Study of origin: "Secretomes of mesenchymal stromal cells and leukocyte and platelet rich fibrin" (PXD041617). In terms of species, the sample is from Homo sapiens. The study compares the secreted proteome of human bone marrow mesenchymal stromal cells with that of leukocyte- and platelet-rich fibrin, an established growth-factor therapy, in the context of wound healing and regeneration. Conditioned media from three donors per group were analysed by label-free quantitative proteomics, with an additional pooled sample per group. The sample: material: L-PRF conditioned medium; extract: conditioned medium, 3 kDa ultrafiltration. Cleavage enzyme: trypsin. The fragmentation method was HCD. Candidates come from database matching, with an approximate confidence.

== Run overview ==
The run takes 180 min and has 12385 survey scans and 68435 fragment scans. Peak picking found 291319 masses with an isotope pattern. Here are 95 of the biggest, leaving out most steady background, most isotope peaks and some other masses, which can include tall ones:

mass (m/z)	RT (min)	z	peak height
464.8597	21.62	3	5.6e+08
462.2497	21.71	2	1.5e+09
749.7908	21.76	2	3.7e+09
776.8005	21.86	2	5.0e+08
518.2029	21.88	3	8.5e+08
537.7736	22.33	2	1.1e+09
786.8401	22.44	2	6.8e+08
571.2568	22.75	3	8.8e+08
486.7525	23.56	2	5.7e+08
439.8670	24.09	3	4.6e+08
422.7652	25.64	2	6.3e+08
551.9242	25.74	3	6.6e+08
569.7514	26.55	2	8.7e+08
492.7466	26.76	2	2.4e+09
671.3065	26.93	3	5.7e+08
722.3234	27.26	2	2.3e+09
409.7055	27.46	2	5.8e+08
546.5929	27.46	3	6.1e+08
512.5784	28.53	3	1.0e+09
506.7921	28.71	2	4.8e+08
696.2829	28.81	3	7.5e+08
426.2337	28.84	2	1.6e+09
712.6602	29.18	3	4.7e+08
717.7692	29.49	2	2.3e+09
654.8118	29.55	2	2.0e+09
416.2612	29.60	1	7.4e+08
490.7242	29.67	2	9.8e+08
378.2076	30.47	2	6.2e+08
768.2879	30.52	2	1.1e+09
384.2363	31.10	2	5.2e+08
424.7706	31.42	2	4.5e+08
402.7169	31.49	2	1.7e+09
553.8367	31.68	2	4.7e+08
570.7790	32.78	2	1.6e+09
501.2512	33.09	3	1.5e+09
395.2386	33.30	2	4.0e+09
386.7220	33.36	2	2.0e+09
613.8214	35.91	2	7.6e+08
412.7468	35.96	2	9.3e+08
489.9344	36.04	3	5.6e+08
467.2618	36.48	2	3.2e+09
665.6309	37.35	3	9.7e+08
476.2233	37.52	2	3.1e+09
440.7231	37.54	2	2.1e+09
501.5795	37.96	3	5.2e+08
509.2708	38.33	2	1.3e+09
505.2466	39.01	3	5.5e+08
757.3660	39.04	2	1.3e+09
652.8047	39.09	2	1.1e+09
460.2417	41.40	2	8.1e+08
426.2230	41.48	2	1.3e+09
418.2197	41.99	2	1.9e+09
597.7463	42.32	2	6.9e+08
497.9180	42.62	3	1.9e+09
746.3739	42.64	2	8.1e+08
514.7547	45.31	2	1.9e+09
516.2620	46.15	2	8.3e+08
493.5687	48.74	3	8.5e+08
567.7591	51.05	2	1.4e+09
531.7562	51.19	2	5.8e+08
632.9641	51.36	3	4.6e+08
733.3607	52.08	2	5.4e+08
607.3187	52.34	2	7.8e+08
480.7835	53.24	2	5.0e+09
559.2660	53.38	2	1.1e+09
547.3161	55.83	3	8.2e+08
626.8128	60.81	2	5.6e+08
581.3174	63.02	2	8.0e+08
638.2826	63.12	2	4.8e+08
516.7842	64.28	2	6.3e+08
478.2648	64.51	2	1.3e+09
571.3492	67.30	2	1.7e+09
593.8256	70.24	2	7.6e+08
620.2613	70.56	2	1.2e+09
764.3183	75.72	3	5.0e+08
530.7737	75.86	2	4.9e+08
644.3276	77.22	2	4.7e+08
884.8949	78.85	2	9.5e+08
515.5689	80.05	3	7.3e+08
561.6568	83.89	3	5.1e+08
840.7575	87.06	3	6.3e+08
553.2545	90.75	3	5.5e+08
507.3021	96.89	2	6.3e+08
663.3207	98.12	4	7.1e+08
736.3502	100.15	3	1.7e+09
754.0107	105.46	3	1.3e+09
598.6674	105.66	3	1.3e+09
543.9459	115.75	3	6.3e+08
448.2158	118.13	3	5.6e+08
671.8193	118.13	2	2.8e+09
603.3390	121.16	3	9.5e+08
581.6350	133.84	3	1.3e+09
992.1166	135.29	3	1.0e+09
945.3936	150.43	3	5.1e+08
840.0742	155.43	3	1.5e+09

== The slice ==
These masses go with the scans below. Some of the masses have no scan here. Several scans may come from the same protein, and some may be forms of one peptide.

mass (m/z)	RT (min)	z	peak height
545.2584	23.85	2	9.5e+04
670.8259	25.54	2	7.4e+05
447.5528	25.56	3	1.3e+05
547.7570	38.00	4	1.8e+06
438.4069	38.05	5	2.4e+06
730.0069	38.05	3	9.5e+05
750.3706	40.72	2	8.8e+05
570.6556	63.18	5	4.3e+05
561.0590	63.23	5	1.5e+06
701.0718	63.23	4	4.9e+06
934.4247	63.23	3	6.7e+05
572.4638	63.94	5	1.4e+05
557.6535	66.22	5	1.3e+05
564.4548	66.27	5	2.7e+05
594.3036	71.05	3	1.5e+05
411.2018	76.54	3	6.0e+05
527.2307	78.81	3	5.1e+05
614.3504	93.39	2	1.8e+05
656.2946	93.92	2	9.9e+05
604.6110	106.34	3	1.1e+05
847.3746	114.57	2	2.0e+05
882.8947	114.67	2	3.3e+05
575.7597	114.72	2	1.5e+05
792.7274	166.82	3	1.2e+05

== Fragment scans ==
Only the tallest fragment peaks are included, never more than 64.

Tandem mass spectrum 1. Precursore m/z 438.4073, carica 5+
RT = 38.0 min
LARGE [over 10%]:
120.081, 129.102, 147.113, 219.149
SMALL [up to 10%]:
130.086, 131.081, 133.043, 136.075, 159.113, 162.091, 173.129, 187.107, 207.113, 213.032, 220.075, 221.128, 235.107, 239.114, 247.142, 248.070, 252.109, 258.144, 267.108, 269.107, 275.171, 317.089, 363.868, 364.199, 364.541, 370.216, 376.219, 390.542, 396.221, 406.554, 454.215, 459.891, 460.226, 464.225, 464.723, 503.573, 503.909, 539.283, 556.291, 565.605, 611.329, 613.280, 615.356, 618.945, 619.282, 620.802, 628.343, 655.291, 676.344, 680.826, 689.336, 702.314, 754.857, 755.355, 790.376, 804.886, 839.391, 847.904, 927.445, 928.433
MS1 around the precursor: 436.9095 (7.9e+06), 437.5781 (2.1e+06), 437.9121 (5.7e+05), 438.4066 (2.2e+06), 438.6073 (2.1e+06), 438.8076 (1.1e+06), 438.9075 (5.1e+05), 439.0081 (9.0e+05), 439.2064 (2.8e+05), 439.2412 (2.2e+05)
Candidates:
1. VFSC[+57.0215]SVMHEALHNHYTQK [confident]
Assigned peaks: 120.08 = immonium F, 129.10 = y1-H2O, 130.09 = y1-NH3, 133.04 = immonium C(cam), 136.08 = immonium Y, 147.11 = y1, 159.11 = int. SV-CO, 187.11 = int. SV, 207.11 = int. FS-CO, 219.15 = a2, 220.08 = int. SC[+57.0215]-CO, 235.11 = int. FS, 239.11 = int. HE-CO, 247.14 = b2, 248.07 = int. SC[+57.0215], 252.11 = int. HN, 258.14 = y2-NH3, 267.11 = int. HE, 269.11 = int. MH, 275.17 = y2, 376.22 = y3, 459.89 = y11+++, 460.23 = y11+++ iso1, 464.23 = y7++, 464.72 = y7++ iso1, 503.57 = y12+++, 503.91 = y12+++ iso1, 539.28 = y4, 556.29 = y9++, 565.61 = y14+++, 618.95 = y15+++, 619.28 = y15+++ iso1, 620.80 = y10++, 676.34 = y5, 680.83 = y11-NH3++, 689.34 = y11++, 754.86 = y12++, 755.36 = y12++ iso1, 790.38 = y6, 839.39 = y14-NH3++, 847.90 = y14++, 927.45 = y7

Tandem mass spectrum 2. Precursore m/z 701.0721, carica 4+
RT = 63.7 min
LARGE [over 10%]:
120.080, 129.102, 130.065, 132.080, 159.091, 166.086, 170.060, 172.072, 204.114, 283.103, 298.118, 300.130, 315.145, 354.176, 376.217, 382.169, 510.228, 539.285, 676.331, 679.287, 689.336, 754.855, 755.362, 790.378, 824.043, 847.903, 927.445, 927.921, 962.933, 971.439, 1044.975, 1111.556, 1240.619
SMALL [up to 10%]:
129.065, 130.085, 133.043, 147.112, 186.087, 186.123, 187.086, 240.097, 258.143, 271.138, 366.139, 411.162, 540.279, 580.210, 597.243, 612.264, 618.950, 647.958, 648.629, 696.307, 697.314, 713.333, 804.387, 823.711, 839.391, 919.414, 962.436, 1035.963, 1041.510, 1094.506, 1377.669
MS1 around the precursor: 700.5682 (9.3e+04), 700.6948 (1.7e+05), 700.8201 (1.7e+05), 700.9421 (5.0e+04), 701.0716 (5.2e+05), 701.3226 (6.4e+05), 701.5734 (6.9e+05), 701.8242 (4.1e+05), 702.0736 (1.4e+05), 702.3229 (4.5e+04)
Against scan 1, this peptide measures about 613.26 Da heavier. Recurring here: scan 1's y4, y5, y6, y7, y11++, y12++, y14++ and y15+++.
Candidates:
1. WQQGNVFSC[+57.0215]SVMHEALHNHYTQK [confident]
Assigned peaks: 120.08 = immonium F, 129.10 = y1-H2O, 130.09 = y1-NH3, 133.04 = immonium C(cam), 147.11 = y1, 159.09 = immonium W, 172.07 = int. GN, 186.09 = int. QG, 258.14 = y2-NH3, 271.14 = int. GNV, 298.12 = b2-NH3, 300.13 = int. QGN, 315.15 = b2, 376.22 = y3, 539.29 = y4, 597.24 = b5-NH3, 618.95 = y15+++, 647.96 = y16+++, 676.33 = y5, 689.34 = y11++, 696.31 = b6-NH3, 713.33 = b6, 754.86 = y12++, 755.36 = y12++ iso1, 790.38 = y6, 804.39 = y13++, 839.39 = y14-NH3++, 847.90 = y14++, 919.41 = y15-NH3++, 927.45 = y7, 927.92 = y15++, 962.44 = y16-H2O++, 962.93 = y16-NH3++, 971.44 = y16++, 1035.96 = y17-H2O++, 1044.98 = y17++, 1094.51 = y18++, 1111.56 = y9, 1240.62 = y10, 1377.67 = y11

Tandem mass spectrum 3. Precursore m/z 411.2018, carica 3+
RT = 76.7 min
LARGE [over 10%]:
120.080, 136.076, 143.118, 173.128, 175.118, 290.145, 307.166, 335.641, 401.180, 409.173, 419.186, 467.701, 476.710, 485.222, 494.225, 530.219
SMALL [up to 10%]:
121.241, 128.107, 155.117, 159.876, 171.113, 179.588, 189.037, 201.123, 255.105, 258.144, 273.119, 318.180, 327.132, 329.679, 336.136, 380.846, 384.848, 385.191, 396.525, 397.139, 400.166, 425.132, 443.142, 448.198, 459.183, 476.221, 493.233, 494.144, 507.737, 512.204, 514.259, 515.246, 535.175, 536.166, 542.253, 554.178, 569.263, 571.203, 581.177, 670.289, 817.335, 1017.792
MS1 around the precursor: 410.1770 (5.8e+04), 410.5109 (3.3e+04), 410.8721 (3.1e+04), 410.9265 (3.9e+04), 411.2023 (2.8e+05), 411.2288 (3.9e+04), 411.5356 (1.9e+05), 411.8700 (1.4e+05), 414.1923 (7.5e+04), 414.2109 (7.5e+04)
Candidates: not identified

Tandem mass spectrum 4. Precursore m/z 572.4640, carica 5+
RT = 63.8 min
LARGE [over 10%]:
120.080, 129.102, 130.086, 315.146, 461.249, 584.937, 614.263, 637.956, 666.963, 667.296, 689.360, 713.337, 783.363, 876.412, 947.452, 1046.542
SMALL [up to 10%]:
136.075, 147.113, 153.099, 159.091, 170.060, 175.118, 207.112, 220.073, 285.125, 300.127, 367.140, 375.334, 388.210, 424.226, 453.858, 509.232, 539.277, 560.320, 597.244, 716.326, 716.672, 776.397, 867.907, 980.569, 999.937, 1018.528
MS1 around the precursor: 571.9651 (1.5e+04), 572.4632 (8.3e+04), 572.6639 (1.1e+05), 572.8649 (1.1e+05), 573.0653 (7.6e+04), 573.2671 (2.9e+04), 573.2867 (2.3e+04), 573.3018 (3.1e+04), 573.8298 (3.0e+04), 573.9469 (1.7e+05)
Candidates:
1. WQQGNVFSC[+57.0215]SVMHEALHNH[+57.0215]YTQK [unlikely]
2. WQQGNVFSC[+57.0215]SVMHEALH[+57.0215]NHYTQK [unlikely]
3. WQQGNVFSC[+57.0215]SVMH[+57.0215]EALHNHYTQK [unlikely]
The peaks do not settle the modification site.
Assigned peaks (best match): 120.08 = immonium F, 129.10 = y1-H2O, 130.09 = y1-NH3, 136.08 = immonium Y, 147.11 = y1, 159.09 = immonium W, 300.13 = int. QGN, 315.15 = b2, 539.28 = y4, 597.24 = b5-NH3, 614.26 = b5, 637.96 = y15+++, 666.96 = y16+++, 667.30 = y16+++ iso1, 713.34 = b6, 716.33 = y5-NH3, 783.36 = y12++, 867.91 = y14-NH3++, 876.41 = y14++, 947.45 = b8, 999.94 = y16++

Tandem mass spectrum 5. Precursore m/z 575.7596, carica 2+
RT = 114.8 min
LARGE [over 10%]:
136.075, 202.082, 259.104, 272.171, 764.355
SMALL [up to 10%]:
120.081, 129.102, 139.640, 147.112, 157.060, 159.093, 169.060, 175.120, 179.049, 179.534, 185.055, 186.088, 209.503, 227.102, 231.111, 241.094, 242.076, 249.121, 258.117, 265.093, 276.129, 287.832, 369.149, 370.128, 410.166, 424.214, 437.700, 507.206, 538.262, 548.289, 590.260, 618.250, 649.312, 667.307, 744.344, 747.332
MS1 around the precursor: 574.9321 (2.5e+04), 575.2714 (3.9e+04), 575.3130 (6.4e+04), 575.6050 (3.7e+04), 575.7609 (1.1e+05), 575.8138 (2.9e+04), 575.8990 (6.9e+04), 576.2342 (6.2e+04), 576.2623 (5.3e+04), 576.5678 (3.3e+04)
Candidates:
1. SNGQPENNYK [confident]
Assigned peaks: 129.10 = y1-H2O, 136.08 = immonium Y, 147.11 = y1, 185.06 = b2-NH3, 186.09 = int. GQ, 202.08 = b2, 227.10 = int. PE, 231.11 = a3, 241.09 = b3-H2O, 242.08 = b3-NH3, 259.10 = b3, 369.15 = b4-H2O, 424.21 = y3, 437.70 = y7-H2O++, 538.26 = y4, 618.25 = int. PENNY, 667.31 = y5, 747.33 = y6-NH3, 764.36 = y6

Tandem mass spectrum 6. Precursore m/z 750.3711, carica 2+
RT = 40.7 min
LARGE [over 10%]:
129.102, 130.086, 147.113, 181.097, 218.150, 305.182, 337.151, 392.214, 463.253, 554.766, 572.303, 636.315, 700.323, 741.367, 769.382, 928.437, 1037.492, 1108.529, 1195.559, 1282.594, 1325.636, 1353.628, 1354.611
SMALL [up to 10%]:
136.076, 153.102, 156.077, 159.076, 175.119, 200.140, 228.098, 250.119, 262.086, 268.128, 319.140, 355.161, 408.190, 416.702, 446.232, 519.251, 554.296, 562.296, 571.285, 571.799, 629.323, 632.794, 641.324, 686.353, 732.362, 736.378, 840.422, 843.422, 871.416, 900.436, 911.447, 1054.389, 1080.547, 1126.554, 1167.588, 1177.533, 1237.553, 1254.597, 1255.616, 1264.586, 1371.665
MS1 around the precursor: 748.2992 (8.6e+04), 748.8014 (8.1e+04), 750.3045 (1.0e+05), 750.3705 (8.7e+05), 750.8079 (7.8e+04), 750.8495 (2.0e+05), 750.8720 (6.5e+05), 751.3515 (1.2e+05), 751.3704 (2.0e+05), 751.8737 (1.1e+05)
Candidates: unidentified

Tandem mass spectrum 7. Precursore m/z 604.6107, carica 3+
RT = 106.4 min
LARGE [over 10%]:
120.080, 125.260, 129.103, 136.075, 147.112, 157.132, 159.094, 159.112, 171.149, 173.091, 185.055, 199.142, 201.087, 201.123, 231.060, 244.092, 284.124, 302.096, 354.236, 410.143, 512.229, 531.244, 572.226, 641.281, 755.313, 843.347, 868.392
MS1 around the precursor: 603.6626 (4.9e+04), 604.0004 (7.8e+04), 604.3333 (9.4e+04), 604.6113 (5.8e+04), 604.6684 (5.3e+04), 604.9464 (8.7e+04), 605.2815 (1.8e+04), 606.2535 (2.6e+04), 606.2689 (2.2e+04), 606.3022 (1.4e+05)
Candidates:
1. DDAIAELDTLNEDSYK [probable]
Assigned peaks: 129.10 = y1-H2O, 136.08 = immonium Y, 147.11 = y1, 231.06 = b2, 302.10 = b3, 512.23 = y4, 641.28 = y5, 755.31 = y6, 868.39 = y7

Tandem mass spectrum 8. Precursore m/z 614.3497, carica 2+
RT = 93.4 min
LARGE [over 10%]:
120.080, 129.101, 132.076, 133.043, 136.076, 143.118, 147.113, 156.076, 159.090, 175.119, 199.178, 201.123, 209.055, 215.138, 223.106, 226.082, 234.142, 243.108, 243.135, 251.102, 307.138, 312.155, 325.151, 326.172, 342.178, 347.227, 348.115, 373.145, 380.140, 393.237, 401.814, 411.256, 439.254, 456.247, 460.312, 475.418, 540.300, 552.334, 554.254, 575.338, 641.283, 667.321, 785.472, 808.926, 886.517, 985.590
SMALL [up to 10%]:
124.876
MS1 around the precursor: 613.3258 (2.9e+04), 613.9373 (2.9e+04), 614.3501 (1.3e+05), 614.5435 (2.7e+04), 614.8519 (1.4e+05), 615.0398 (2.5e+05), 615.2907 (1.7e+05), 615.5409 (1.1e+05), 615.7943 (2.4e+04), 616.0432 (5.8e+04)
Candidates:
1. NQVTPLDILSK [confident]
Assigned peaks: 129.10 = y1-H2O, 147.11 = y1, 226.08 = b2-NH3, 234.14 = y2, 243.11 = b2, 325.15 = b3-NH3, 326.17 = int. PLD, 342.18 = b3, 347.23 = y3, 393.24 = y7++, 411.26 = int. VTPL, 439.25 = int. PLDI, 460.31 = y4, 552.33 = int. PLDIL, 575.34 = y5, 785.47 = y7, 886.52 = y8, 985.59 = y9

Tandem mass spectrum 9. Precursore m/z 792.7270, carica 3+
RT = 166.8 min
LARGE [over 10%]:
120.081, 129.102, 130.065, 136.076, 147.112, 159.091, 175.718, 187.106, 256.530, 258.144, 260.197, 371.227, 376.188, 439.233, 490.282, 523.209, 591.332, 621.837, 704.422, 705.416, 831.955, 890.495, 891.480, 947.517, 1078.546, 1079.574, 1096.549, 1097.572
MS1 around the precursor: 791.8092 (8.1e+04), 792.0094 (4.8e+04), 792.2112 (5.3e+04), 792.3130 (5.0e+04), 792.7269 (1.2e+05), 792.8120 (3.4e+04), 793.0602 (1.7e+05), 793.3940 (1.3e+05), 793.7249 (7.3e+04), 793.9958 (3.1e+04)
Candidates:
1. SGLLGYVSGFGMEMGWLTTELK [probable]
Assigned peaks: 120.08 = immonium F, 129.10 = y1-H2O, 136.08 = immonium Y, 147.11 = y1, 159.09 = immonium W, 187.11 = int. VS, 258.14 = b3, 260.20 = y2, 371.23 = b4, 490.28 = y4, 591.33 = y5, 704.42 = y6, 890.50 = y7, 947.52 = y8, 1078.55 = y9

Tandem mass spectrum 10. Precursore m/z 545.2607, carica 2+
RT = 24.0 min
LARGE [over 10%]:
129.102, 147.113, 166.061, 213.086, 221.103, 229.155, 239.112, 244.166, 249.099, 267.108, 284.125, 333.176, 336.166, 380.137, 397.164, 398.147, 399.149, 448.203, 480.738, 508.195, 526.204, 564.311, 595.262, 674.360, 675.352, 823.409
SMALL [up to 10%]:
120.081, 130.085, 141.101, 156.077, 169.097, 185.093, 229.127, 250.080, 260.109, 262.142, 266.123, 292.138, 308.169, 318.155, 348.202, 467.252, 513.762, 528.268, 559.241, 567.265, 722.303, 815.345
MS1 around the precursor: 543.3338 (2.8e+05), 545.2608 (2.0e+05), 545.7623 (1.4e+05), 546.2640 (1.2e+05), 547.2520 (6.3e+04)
Candidates:
1. EHMQPTHPI [confident]
Assigned peaks: 229.16 = y2, 239.11 = a2, 249.10 = b2-H2O, 267.11 = b2, 318.16 = int. PTH-H2O, 336.17 = int. PTH, 348.20 = y3-H2O, 380.14 = b3-H2O, 397.16 = int. HMQ, 398.15 = b3, 480.74 = y8++, 508.20 = b4-H2O, 526.20 = b4, 564.31 = y5, 674.36 = y6-H2O, 675.35 = y6-NH3, 823.41 = y7

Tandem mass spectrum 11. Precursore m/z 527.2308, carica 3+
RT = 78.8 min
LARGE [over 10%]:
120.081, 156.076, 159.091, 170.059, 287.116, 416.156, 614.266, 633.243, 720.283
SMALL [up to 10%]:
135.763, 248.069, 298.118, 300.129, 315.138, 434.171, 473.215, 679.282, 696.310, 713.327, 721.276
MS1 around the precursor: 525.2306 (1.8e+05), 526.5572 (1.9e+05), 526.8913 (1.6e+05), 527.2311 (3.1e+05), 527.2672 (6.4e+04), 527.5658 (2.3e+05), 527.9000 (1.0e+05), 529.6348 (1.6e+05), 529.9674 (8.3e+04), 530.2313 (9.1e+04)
Against scan 2, this peptide measures about 1221.59 Da lighter. Recurring here: scan 2's b2 and b6. Moved by the same mass, divided by the ion's charge: scan 2's y11 to 156.08 (y1 here), y17++ to 434.17 (y7++ here).
Candidates:
1. WQQGNVFSC[+57.0215]SVMH [confident]
Assigned peaks: 120.08 = immonium F, 156.08 = y1, 159.09 = immonium W, 248.07 = int. SC[+57.0215], 287.12 = y2, 298.12 = b2-NH3, 300.13 = int. QGN, 315.14 = b2, 434.17 = y7++, 473.22 = y4, 614.27 = b5, 633.24 = y5, 696.31 = b6-NH3, 713.33 = b6, 720.28 = y6

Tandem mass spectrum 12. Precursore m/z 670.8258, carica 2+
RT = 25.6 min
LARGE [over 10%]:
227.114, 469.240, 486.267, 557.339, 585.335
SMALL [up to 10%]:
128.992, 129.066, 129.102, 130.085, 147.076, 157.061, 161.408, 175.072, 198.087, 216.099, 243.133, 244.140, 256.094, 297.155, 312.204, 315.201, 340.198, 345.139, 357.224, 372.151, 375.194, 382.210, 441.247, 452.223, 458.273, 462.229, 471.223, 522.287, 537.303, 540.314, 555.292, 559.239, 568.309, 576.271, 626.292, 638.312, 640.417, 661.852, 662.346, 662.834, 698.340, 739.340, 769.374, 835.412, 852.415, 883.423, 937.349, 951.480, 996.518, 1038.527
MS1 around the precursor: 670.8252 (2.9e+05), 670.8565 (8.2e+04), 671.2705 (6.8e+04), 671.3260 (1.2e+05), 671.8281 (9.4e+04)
Candidates:
1. GSEAINAPGDNPAK [probable]
Assigned peaks: 129.10 = y1-H2O, 130.09 = y1-NH3, 256.09 = b3-H2O, 315.20 = y3, 345.14 = b4, 698.34 = y7, 769.37 = y8, 883.42 = y9, 996.52 = y10

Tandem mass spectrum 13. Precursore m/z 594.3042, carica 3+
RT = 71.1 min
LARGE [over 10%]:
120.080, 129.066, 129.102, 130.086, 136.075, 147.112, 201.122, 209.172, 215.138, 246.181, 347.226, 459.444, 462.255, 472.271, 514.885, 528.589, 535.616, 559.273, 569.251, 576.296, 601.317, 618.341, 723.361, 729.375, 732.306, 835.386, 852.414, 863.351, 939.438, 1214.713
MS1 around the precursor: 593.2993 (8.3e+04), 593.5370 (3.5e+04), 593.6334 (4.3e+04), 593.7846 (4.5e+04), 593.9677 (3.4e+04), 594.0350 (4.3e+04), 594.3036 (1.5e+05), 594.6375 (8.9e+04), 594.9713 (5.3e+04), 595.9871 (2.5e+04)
Candidates:
1. KETLEQLSEFNDSLK [confident]
Assigned peaks: 120.08 = immonium F, 129.10 = y1-H2O, 130.09 = y1-NH3, 147.11 = y1, 201.12 = int. LS, 215.14 = int. TL, 347.23 = y3, 462.26 = y4, 472.27 = b4, 559.27 = y5-NH3, 576.30 = y5, 601.32 = b5, 723.36 = y6, 729.38 = b6, 835.39 = y7-NH3, 852.41 = y7, 939.44 = y8

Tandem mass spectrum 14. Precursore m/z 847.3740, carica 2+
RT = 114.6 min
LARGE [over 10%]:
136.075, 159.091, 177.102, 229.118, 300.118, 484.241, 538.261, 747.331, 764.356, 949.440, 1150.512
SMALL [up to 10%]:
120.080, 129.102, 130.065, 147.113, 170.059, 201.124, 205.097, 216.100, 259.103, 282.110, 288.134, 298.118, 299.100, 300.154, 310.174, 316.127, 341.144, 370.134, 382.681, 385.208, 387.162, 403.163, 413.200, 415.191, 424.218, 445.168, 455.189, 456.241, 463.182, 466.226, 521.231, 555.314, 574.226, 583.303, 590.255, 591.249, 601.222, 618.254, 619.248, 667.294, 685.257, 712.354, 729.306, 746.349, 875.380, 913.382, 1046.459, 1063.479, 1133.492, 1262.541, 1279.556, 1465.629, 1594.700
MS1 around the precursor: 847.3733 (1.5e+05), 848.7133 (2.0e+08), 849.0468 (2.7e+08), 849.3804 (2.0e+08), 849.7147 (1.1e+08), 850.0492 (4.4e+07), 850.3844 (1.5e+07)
Compared with scan 5, the neutral mass is about 543.23 Da heavier. Recurring here: scan 5's y1, y3, y4 and y6.
Candidates:
1. VEWESNGQPENNYK [confident]
Assigned peaks: 129.10 = y1-H2O, 136.08 = immonium Y, 147.11 = y1, 159.09 = immonium W, 201.12 = a2, 229.12 = b2, 259.10 = int. SNG, 288.13 = int. EW-CO, 298.12 = int. EW-H2O, 310.17 = y2, 316.13 = int. EW, 341.14 = int. PEN, 387.16 = int. SNGQ, 403.16 = int. WES, 415.19 = b3, 424.22 = y3, 445.17 = int. EWE, 455.19 = int. PENN, 521.23 = y4-NH3, 538.26 = y4, 618.25 = int. PENNY, 746.35 = y6-H2O, 747.33 = y6-NH3, 764.36 = y6, 875.38 = y7-NH3, 949.44 = y8, 1046.46 = y9-NH3, 1063.48 = y9, 1133.49 = y10-NH3, 1150.51 = y10, 1262.54 = y11-NH3, 1279.56 = y11, 1465.63 = y12

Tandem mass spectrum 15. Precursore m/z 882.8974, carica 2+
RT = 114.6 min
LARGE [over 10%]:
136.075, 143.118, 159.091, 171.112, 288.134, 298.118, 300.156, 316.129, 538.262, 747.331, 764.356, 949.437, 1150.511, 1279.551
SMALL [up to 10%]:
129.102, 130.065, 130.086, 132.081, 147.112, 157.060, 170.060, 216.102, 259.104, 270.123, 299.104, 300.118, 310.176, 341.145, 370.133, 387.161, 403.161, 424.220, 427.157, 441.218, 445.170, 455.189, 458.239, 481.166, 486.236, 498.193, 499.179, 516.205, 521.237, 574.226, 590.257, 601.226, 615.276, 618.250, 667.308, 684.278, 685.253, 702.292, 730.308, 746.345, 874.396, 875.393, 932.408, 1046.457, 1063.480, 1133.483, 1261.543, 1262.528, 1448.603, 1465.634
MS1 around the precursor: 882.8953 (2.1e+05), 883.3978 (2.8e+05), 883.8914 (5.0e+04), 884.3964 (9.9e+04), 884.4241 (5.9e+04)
Relative to scan 14, the neutral mass is about 71.05 Da heavier. Shared peaks include scan 14's y3, y4, y6, y8, y9, y10, y11 and y12. Moved by the same mass: scan 14's b2 to 300.16 (b3 here), b3 to 486.24 (b4 here).
Candidates:
1. AVEWESNGQPENNYK [confident]
Assigned peaks: 129.10 = y1-H2O, 130.09 = y1-NH3, 136.08 = immonium Y, 143.12 = a2, 147.11 = y1, 159.09 = immonium W, 171.11 = b2, 259.10 = int. SNG, 288.13 = int. EW-CO, 298.12 = int. EW-H2O, 300.16 = b3, 310.18 = y2, 316.13 = int. EW, 341.15 = int. PEN, 387.16 = int. SNGQ, 403.16 = int. WES, 424.22 = y3, 445.17 = int. EWE, 455.19 = int. PENN, 458.24 = a4, 486.24 = b4, 521.24 = y4-NH3, 538.26 = y4, 615.28 = b5, 618.25 = int. PENNY, 667.31 = y5, 746.35 = y6-H2O, 747.33 = y6-NH3, 764.36 = y6, 875.39 = y7-NH3, 932.41 = y8-NH3, 949.44 = y8, 1046.46 = y9-NH3, 1063.48 = y9, 1133.48 = y10-NH3, 1150.51 = y10, 1261.54 = y11-H2O, 1262.53 = y11-NH3, 1279.55 = y11, 1448.60 = y12-NH3, 1465.63 = y12

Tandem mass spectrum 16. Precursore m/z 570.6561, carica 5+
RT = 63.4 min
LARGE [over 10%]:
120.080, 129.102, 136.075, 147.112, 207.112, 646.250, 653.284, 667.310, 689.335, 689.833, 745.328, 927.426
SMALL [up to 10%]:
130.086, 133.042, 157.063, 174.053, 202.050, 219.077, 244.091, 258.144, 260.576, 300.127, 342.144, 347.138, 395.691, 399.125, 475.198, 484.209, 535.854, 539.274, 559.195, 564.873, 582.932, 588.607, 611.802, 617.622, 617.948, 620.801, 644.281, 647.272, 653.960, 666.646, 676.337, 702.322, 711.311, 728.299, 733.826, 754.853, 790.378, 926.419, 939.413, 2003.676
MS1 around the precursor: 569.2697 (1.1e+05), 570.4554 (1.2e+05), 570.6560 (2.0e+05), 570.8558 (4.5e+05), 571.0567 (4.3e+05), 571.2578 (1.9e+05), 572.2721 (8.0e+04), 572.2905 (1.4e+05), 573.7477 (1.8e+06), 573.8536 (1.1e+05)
Relative to scan 2, the neutral mass is about 47.98 Da heavier. Recurring here: that scan's y1, y4, y5, y6, y7 and y11++.
Candidates:
1. W[+31.9898]QQGNVFSC[+57.0215]SVM[+15.9949]HEALHNHYTQK [probable]
Assigned peaks: 120.08 = immonium F, 129.10 = y1-H2O, 130.09 = y1-NH3, 133.04 = immonium C(cam), 136.08 = immonium Y, 147.11 = y1, 258.14 = y2-NH3, 300.13 = int. QGN, 347.14 = b2, 395.69 = y6++, 475.20 = b3, 539.27 = y4, 611.80 = y10-H2O++, 620.80 = y10++, 646.25 = b5, 653.28 = y16+++, 676.34 = y5, 689.34 = y11++, 689.83 = y11++ iso1, 702.32 = y17+++, 728.30 = b6-NH3, 745.33 = b6, 790.38 = y6, 927.43 = y7

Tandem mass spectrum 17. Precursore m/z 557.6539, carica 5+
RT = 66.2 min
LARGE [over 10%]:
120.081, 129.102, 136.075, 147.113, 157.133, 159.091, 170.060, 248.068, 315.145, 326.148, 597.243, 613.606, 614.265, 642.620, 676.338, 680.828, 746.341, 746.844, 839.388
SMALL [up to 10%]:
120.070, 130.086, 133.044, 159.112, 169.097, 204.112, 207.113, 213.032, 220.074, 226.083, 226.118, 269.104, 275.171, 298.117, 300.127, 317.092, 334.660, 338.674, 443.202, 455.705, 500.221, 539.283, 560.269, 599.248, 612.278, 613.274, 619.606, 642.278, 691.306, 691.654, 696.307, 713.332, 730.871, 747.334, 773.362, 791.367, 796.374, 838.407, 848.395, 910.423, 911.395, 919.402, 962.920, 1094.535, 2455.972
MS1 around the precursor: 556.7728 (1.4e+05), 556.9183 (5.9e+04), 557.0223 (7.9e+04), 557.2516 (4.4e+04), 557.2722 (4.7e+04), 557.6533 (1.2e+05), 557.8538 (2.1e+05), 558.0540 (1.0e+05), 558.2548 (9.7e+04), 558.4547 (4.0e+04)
Against scan 2, this peptide measures about 17.03 Da lighter. The peaks in common include scan 2's b2, b6, y1, y4 and y5. Moved by the same mass, divided by the ion's charge: that scan's y6 to 773.36, y7 to 910.42, y9 to 1094.54, y11++ to 680.83, y12++ to 746.34.
Candidates:
1. WQQGNVFSC[+57.0215]SVMHEALHN[-17.0265]HYTQK [likely]
Assigned peaks: 120.08 = immonium F, 129.10 = y1-H2O, 130.09 = y1-NH3, 133.04 = immonium C(cam), 136.08 = immonium Y, 147.11 = y1, 159.09 = immonium W, 220.07 = int. SC[+57.0215]-CO, 226.12 = y5+++, 248.07 = int. SC[+57.0215], 269.10 = int. MH, 275.17 = y2, 298.12 = b2-NH3, 300.13 = int. QGN, 315.15 = b2, 338.67 = y5++, 443.20 = b3, 455.71 = y7++, 500.22 = b4, 539.28 = y4, 597.24 = b5-NH3, 613.27 = y15+++, 613.61 = y15+++ iso1, 614.27 = b5, 642.28 = y16+++, 676.34 = y5, 680.83 = y11++, 691.31 = y17+++, 696.31 = b6-NH3, 713.33 = b6, 746.34 = y12++, 746.84 = y12++ iso1, 773.36 = y6, 839.39 = y14++, 910.42 = y7, 919.40 = y15++, 962.92 = y16++, 1094.54 = y9

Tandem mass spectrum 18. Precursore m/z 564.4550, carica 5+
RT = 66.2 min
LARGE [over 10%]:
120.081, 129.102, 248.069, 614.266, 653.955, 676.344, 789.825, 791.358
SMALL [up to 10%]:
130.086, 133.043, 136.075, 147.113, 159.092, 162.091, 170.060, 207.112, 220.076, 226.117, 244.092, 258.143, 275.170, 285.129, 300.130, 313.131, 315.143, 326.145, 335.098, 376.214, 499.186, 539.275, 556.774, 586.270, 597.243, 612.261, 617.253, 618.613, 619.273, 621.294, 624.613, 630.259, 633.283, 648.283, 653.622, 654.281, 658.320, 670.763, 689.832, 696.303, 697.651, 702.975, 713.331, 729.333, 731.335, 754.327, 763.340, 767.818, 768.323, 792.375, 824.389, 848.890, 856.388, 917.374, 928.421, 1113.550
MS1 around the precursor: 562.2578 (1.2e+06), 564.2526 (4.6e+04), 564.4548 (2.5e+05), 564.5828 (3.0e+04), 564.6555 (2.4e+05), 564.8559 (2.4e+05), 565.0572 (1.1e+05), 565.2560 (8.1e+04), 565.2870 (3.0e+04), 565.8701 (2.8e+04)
Relative to scan 2, the neutral mass is about 16.98 Da heavier. The peaks in common include that scan's b2, b6, y1, y3, y4 and y5. Shifted by that mass, divided by the ion's charge: scan 2's y12++ to 763.34, y14++ to 856.39, y15+++ to 624.61, y16+++ to 653.62.
Candidates:
1. WQQGNVFSC[+57.0215]SVM[+15.9949]HEALHN[+0.9840]HYTQK [probable]
Assigned peaks: 120.08 = immonium F, 129.10 = y1-H2O, 130.09 = y1-NH3, 133.04 = immonium C(cam), 136.08 = immonium Y, 147.11 = y1, 159.09 = immonium W, 226.12 = y5+++, 248.07 = int. SC[+57.0215], 258.14 = y2-NH3, 275.17 = y2, 300.13 = int. QGN, 315.14 = b2, 335.10 = int. SC[+57.0215]S, 376.21 = y3, 539.28 = y4, 556.77 = y9++, 586.27 = a5, 597.24 = b5-NH3, 614.27 = b5, 621.29 = y10++, 624.61 = y15+++, 653.62 = y16+++, 653.96 = y16+++ iso1, 658.32 = y5-H2O, 676.34 = y5, 689.83 = y11++, 696.30 = b6-NH3, 713.33 = b6, 754.33 = y12-H2O++, 763.34 = y12++, 791.36 = y6, 824.39 = y14-CH4SO++, 856.39 = y14++, 928.42 = y7

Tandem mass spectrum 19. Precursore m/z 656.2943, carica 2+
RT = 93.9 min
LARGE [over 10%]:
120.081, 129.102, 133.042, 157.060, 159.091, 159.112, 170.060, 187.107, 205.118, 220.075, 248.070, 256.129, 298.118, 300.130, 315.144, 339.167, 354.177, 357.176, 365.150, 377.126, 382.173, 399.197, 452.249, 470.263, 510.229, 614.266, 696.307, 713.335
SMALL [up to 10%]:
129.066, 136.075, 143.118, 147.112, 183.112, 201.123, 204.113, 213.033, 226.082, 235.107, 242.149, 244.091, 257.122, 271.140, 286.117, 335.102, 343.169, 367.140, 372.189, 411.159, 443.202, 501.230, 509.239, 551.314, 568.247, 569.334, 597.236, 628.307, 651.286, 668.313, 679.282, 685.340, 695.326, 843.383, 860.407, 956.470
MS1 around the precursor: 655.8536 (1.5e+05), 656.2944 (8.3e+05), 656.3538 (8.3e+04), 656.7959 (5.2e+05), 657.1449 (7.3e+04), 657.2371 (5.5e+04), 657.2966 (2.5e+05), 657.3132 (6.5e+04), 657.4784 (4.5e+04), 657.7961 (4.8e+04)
Compared with scan 11, this peptide measures about 268.10 Da lighter. Recurring here: scan 11's b2, b5 and b6. Moved by the same mass: that scan's y4 to 205.12 (y2 here), y5 to 365.15 (y3 here).
Candidates:
1. WQQGNVFSC[+57.0215]SV [confident]
Assigned peaks: 120.08 = immonium F, 133.04 = immonium C(cam), 159.09 = immonium W, 187.11 = y2-H2O, 205.12 = y2, 220.08 = int. SC[+57.0215]-CO, 235.11 = int. FS, 248.07 = int. SC[+57.0215], 257.12 = int. QQ, 271.14 = int. GNV, 298.12 = b2-NH3, 300.13 = int. QGN, 315.14 = b2, 335.10 = int. SC[+57.0215]S, 365.15 = y3, 399.20 = int. QGNV, 443.20 = b3, 597.24 = b5-NH3, 614.27 = b5, 685.34 = a6, 695.33 = b6-H2O, 696.31 = b6-NH3, 713.34 = b6, 843.38 = b7-NH3, 860.41 = b7

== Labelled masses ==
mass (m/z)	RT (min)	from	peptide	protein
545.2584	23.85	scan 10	EHMQPTHPI	YWHAG
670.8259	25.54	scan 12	GSEAINAPGDNPAK	C1RL
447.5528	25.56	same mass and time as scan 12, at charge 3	GSEAINAPGDNPAK	C1RL
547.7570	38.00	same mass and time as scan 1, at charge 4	VFSC[+57.0215]SVMHEALHNHYTQK	Immunoglobulin gamma-1 heavy chain (P0DOX5) (or a close relative)
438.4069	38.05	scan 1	VFSC[+57.0215]SVMHEALHNHYTQK	Immunoglobulin gamma-1 heavy chain (P0DOX5) (or a close relative)
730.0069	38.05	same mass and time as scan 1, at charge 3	VFSC[+57.0215]SVMHEALHNHYTQK	Immunoglobulin gamma-1 heavy chain (P0DOX5) (or a close relative)
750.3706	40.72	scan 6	no label	-
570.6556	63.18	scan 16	W[+31.9898]QQGNVFSC[+57.0215]SVM[+15.9949]HEALHNHYTQK	Immunoglobulin gamma-1 heavy chain (P0DOX5) (or a close relative)
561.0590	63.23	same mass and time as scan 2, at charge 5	WQQGNVFSC[+57.0215]SVMHEALHNHYTQK	Immunoglobulin gamma-1 heavy chain (P0DOX5) (or a close relative)
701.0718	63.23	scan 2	WQQGNVFSC[+57.0215]SVMHEALHNHYTQK	Immunoglobulin gamma-1 heavy chain (P0DOX5) (or a close relative)
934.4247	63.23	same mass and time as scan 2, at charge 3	WQQGNVFSC[+57.0215]SVMHEALHNHYTQK	Immunoglobulin gamma-1 heavy chain (P0DOX5) (or a close relative)
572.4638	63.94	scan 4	WQQGNVFSC[+57.0215]SVMHEALHNH[+57.0215]YTQK (only a guess)	Immunoglobulin gamma-1 heavy chain (P0DOX5) (or a close relative), if the peptide is right
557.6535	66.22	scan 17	WQQGNVFSC[+57.0215]SVMHEALHN[-17.0265]HYTQK (uncertain)	Immunoglobulin gamma-1 heavy chain (P0DOX5) (or a close relative), if the peptide is right
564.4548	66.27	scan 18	WQQGNVFSC[+57.0215]SVM[+15.9949]HEALHN[+0.9840]HYTQK	Immunoglobulin gamma-1 heavy chain (P0DOX5) (or a close relative)
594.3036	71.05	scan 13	KETLEQLSEFNDSLK	LZIC
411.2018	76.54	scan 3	no label	-
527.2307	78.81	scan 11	WQQGNVFSC[+57.0215]SVMH	Immunoglobulin gamma-1 heavy chain (P0DOX5) (or a close relative)
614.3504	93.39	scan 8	NQVTPLDILSK	EGF
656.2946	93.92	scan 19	WQQGNVFSC[+57.0215]SV	Immunoglobulin gamma-1 heavy chain (P0DOX5) (or a close relative)
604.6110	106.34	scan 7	DDAIAELDTLNEDSYK	YWHAG (or a close relative)
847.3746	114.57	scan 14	VEWESNGQPENNYK	Immunoglobulin gamma-1 heavy chain (P0DOX5) (or a close relative)
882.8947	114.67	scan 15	AVEWESNGQPENNYK	Immunoglobulin gamma-1 heavy chain (P0DOX5) (or a close relative)
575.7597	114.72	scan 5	SNGQPENNYK	Immunoglobulin gamma-1 heavy chain (P0DOX5) (or a close relative)
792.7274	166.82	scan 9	SGLLGYVSGFGMEMGWLTTELK	C1RL

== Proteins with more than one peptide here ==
- Scans 1, 2, 5, 11, 14, 15, 16, 18 and 19: 7 peptides of Immunoglobulin gamma-1 heavy chain (P0DOX5). These scans cover residues 380-394 and 419-441 of its 449 residues. Each could also come from a close relative. Scans 4 and 17 may belong here too.
- Scans 7 and 10: 2 peptides of 14-3-3 protein gamma (YWHAG, P61981). These scans cover residues 163-171 and 202-217 of its 247 residues. 1 of the peptides could also come from a close relative.
- Scans 9 and 12: 2 peptides of Complement C1r subcomponent-like protein (C1RL, Q9NZP8). These scans cover residues 177-190 and 369-390 of its 487 residues.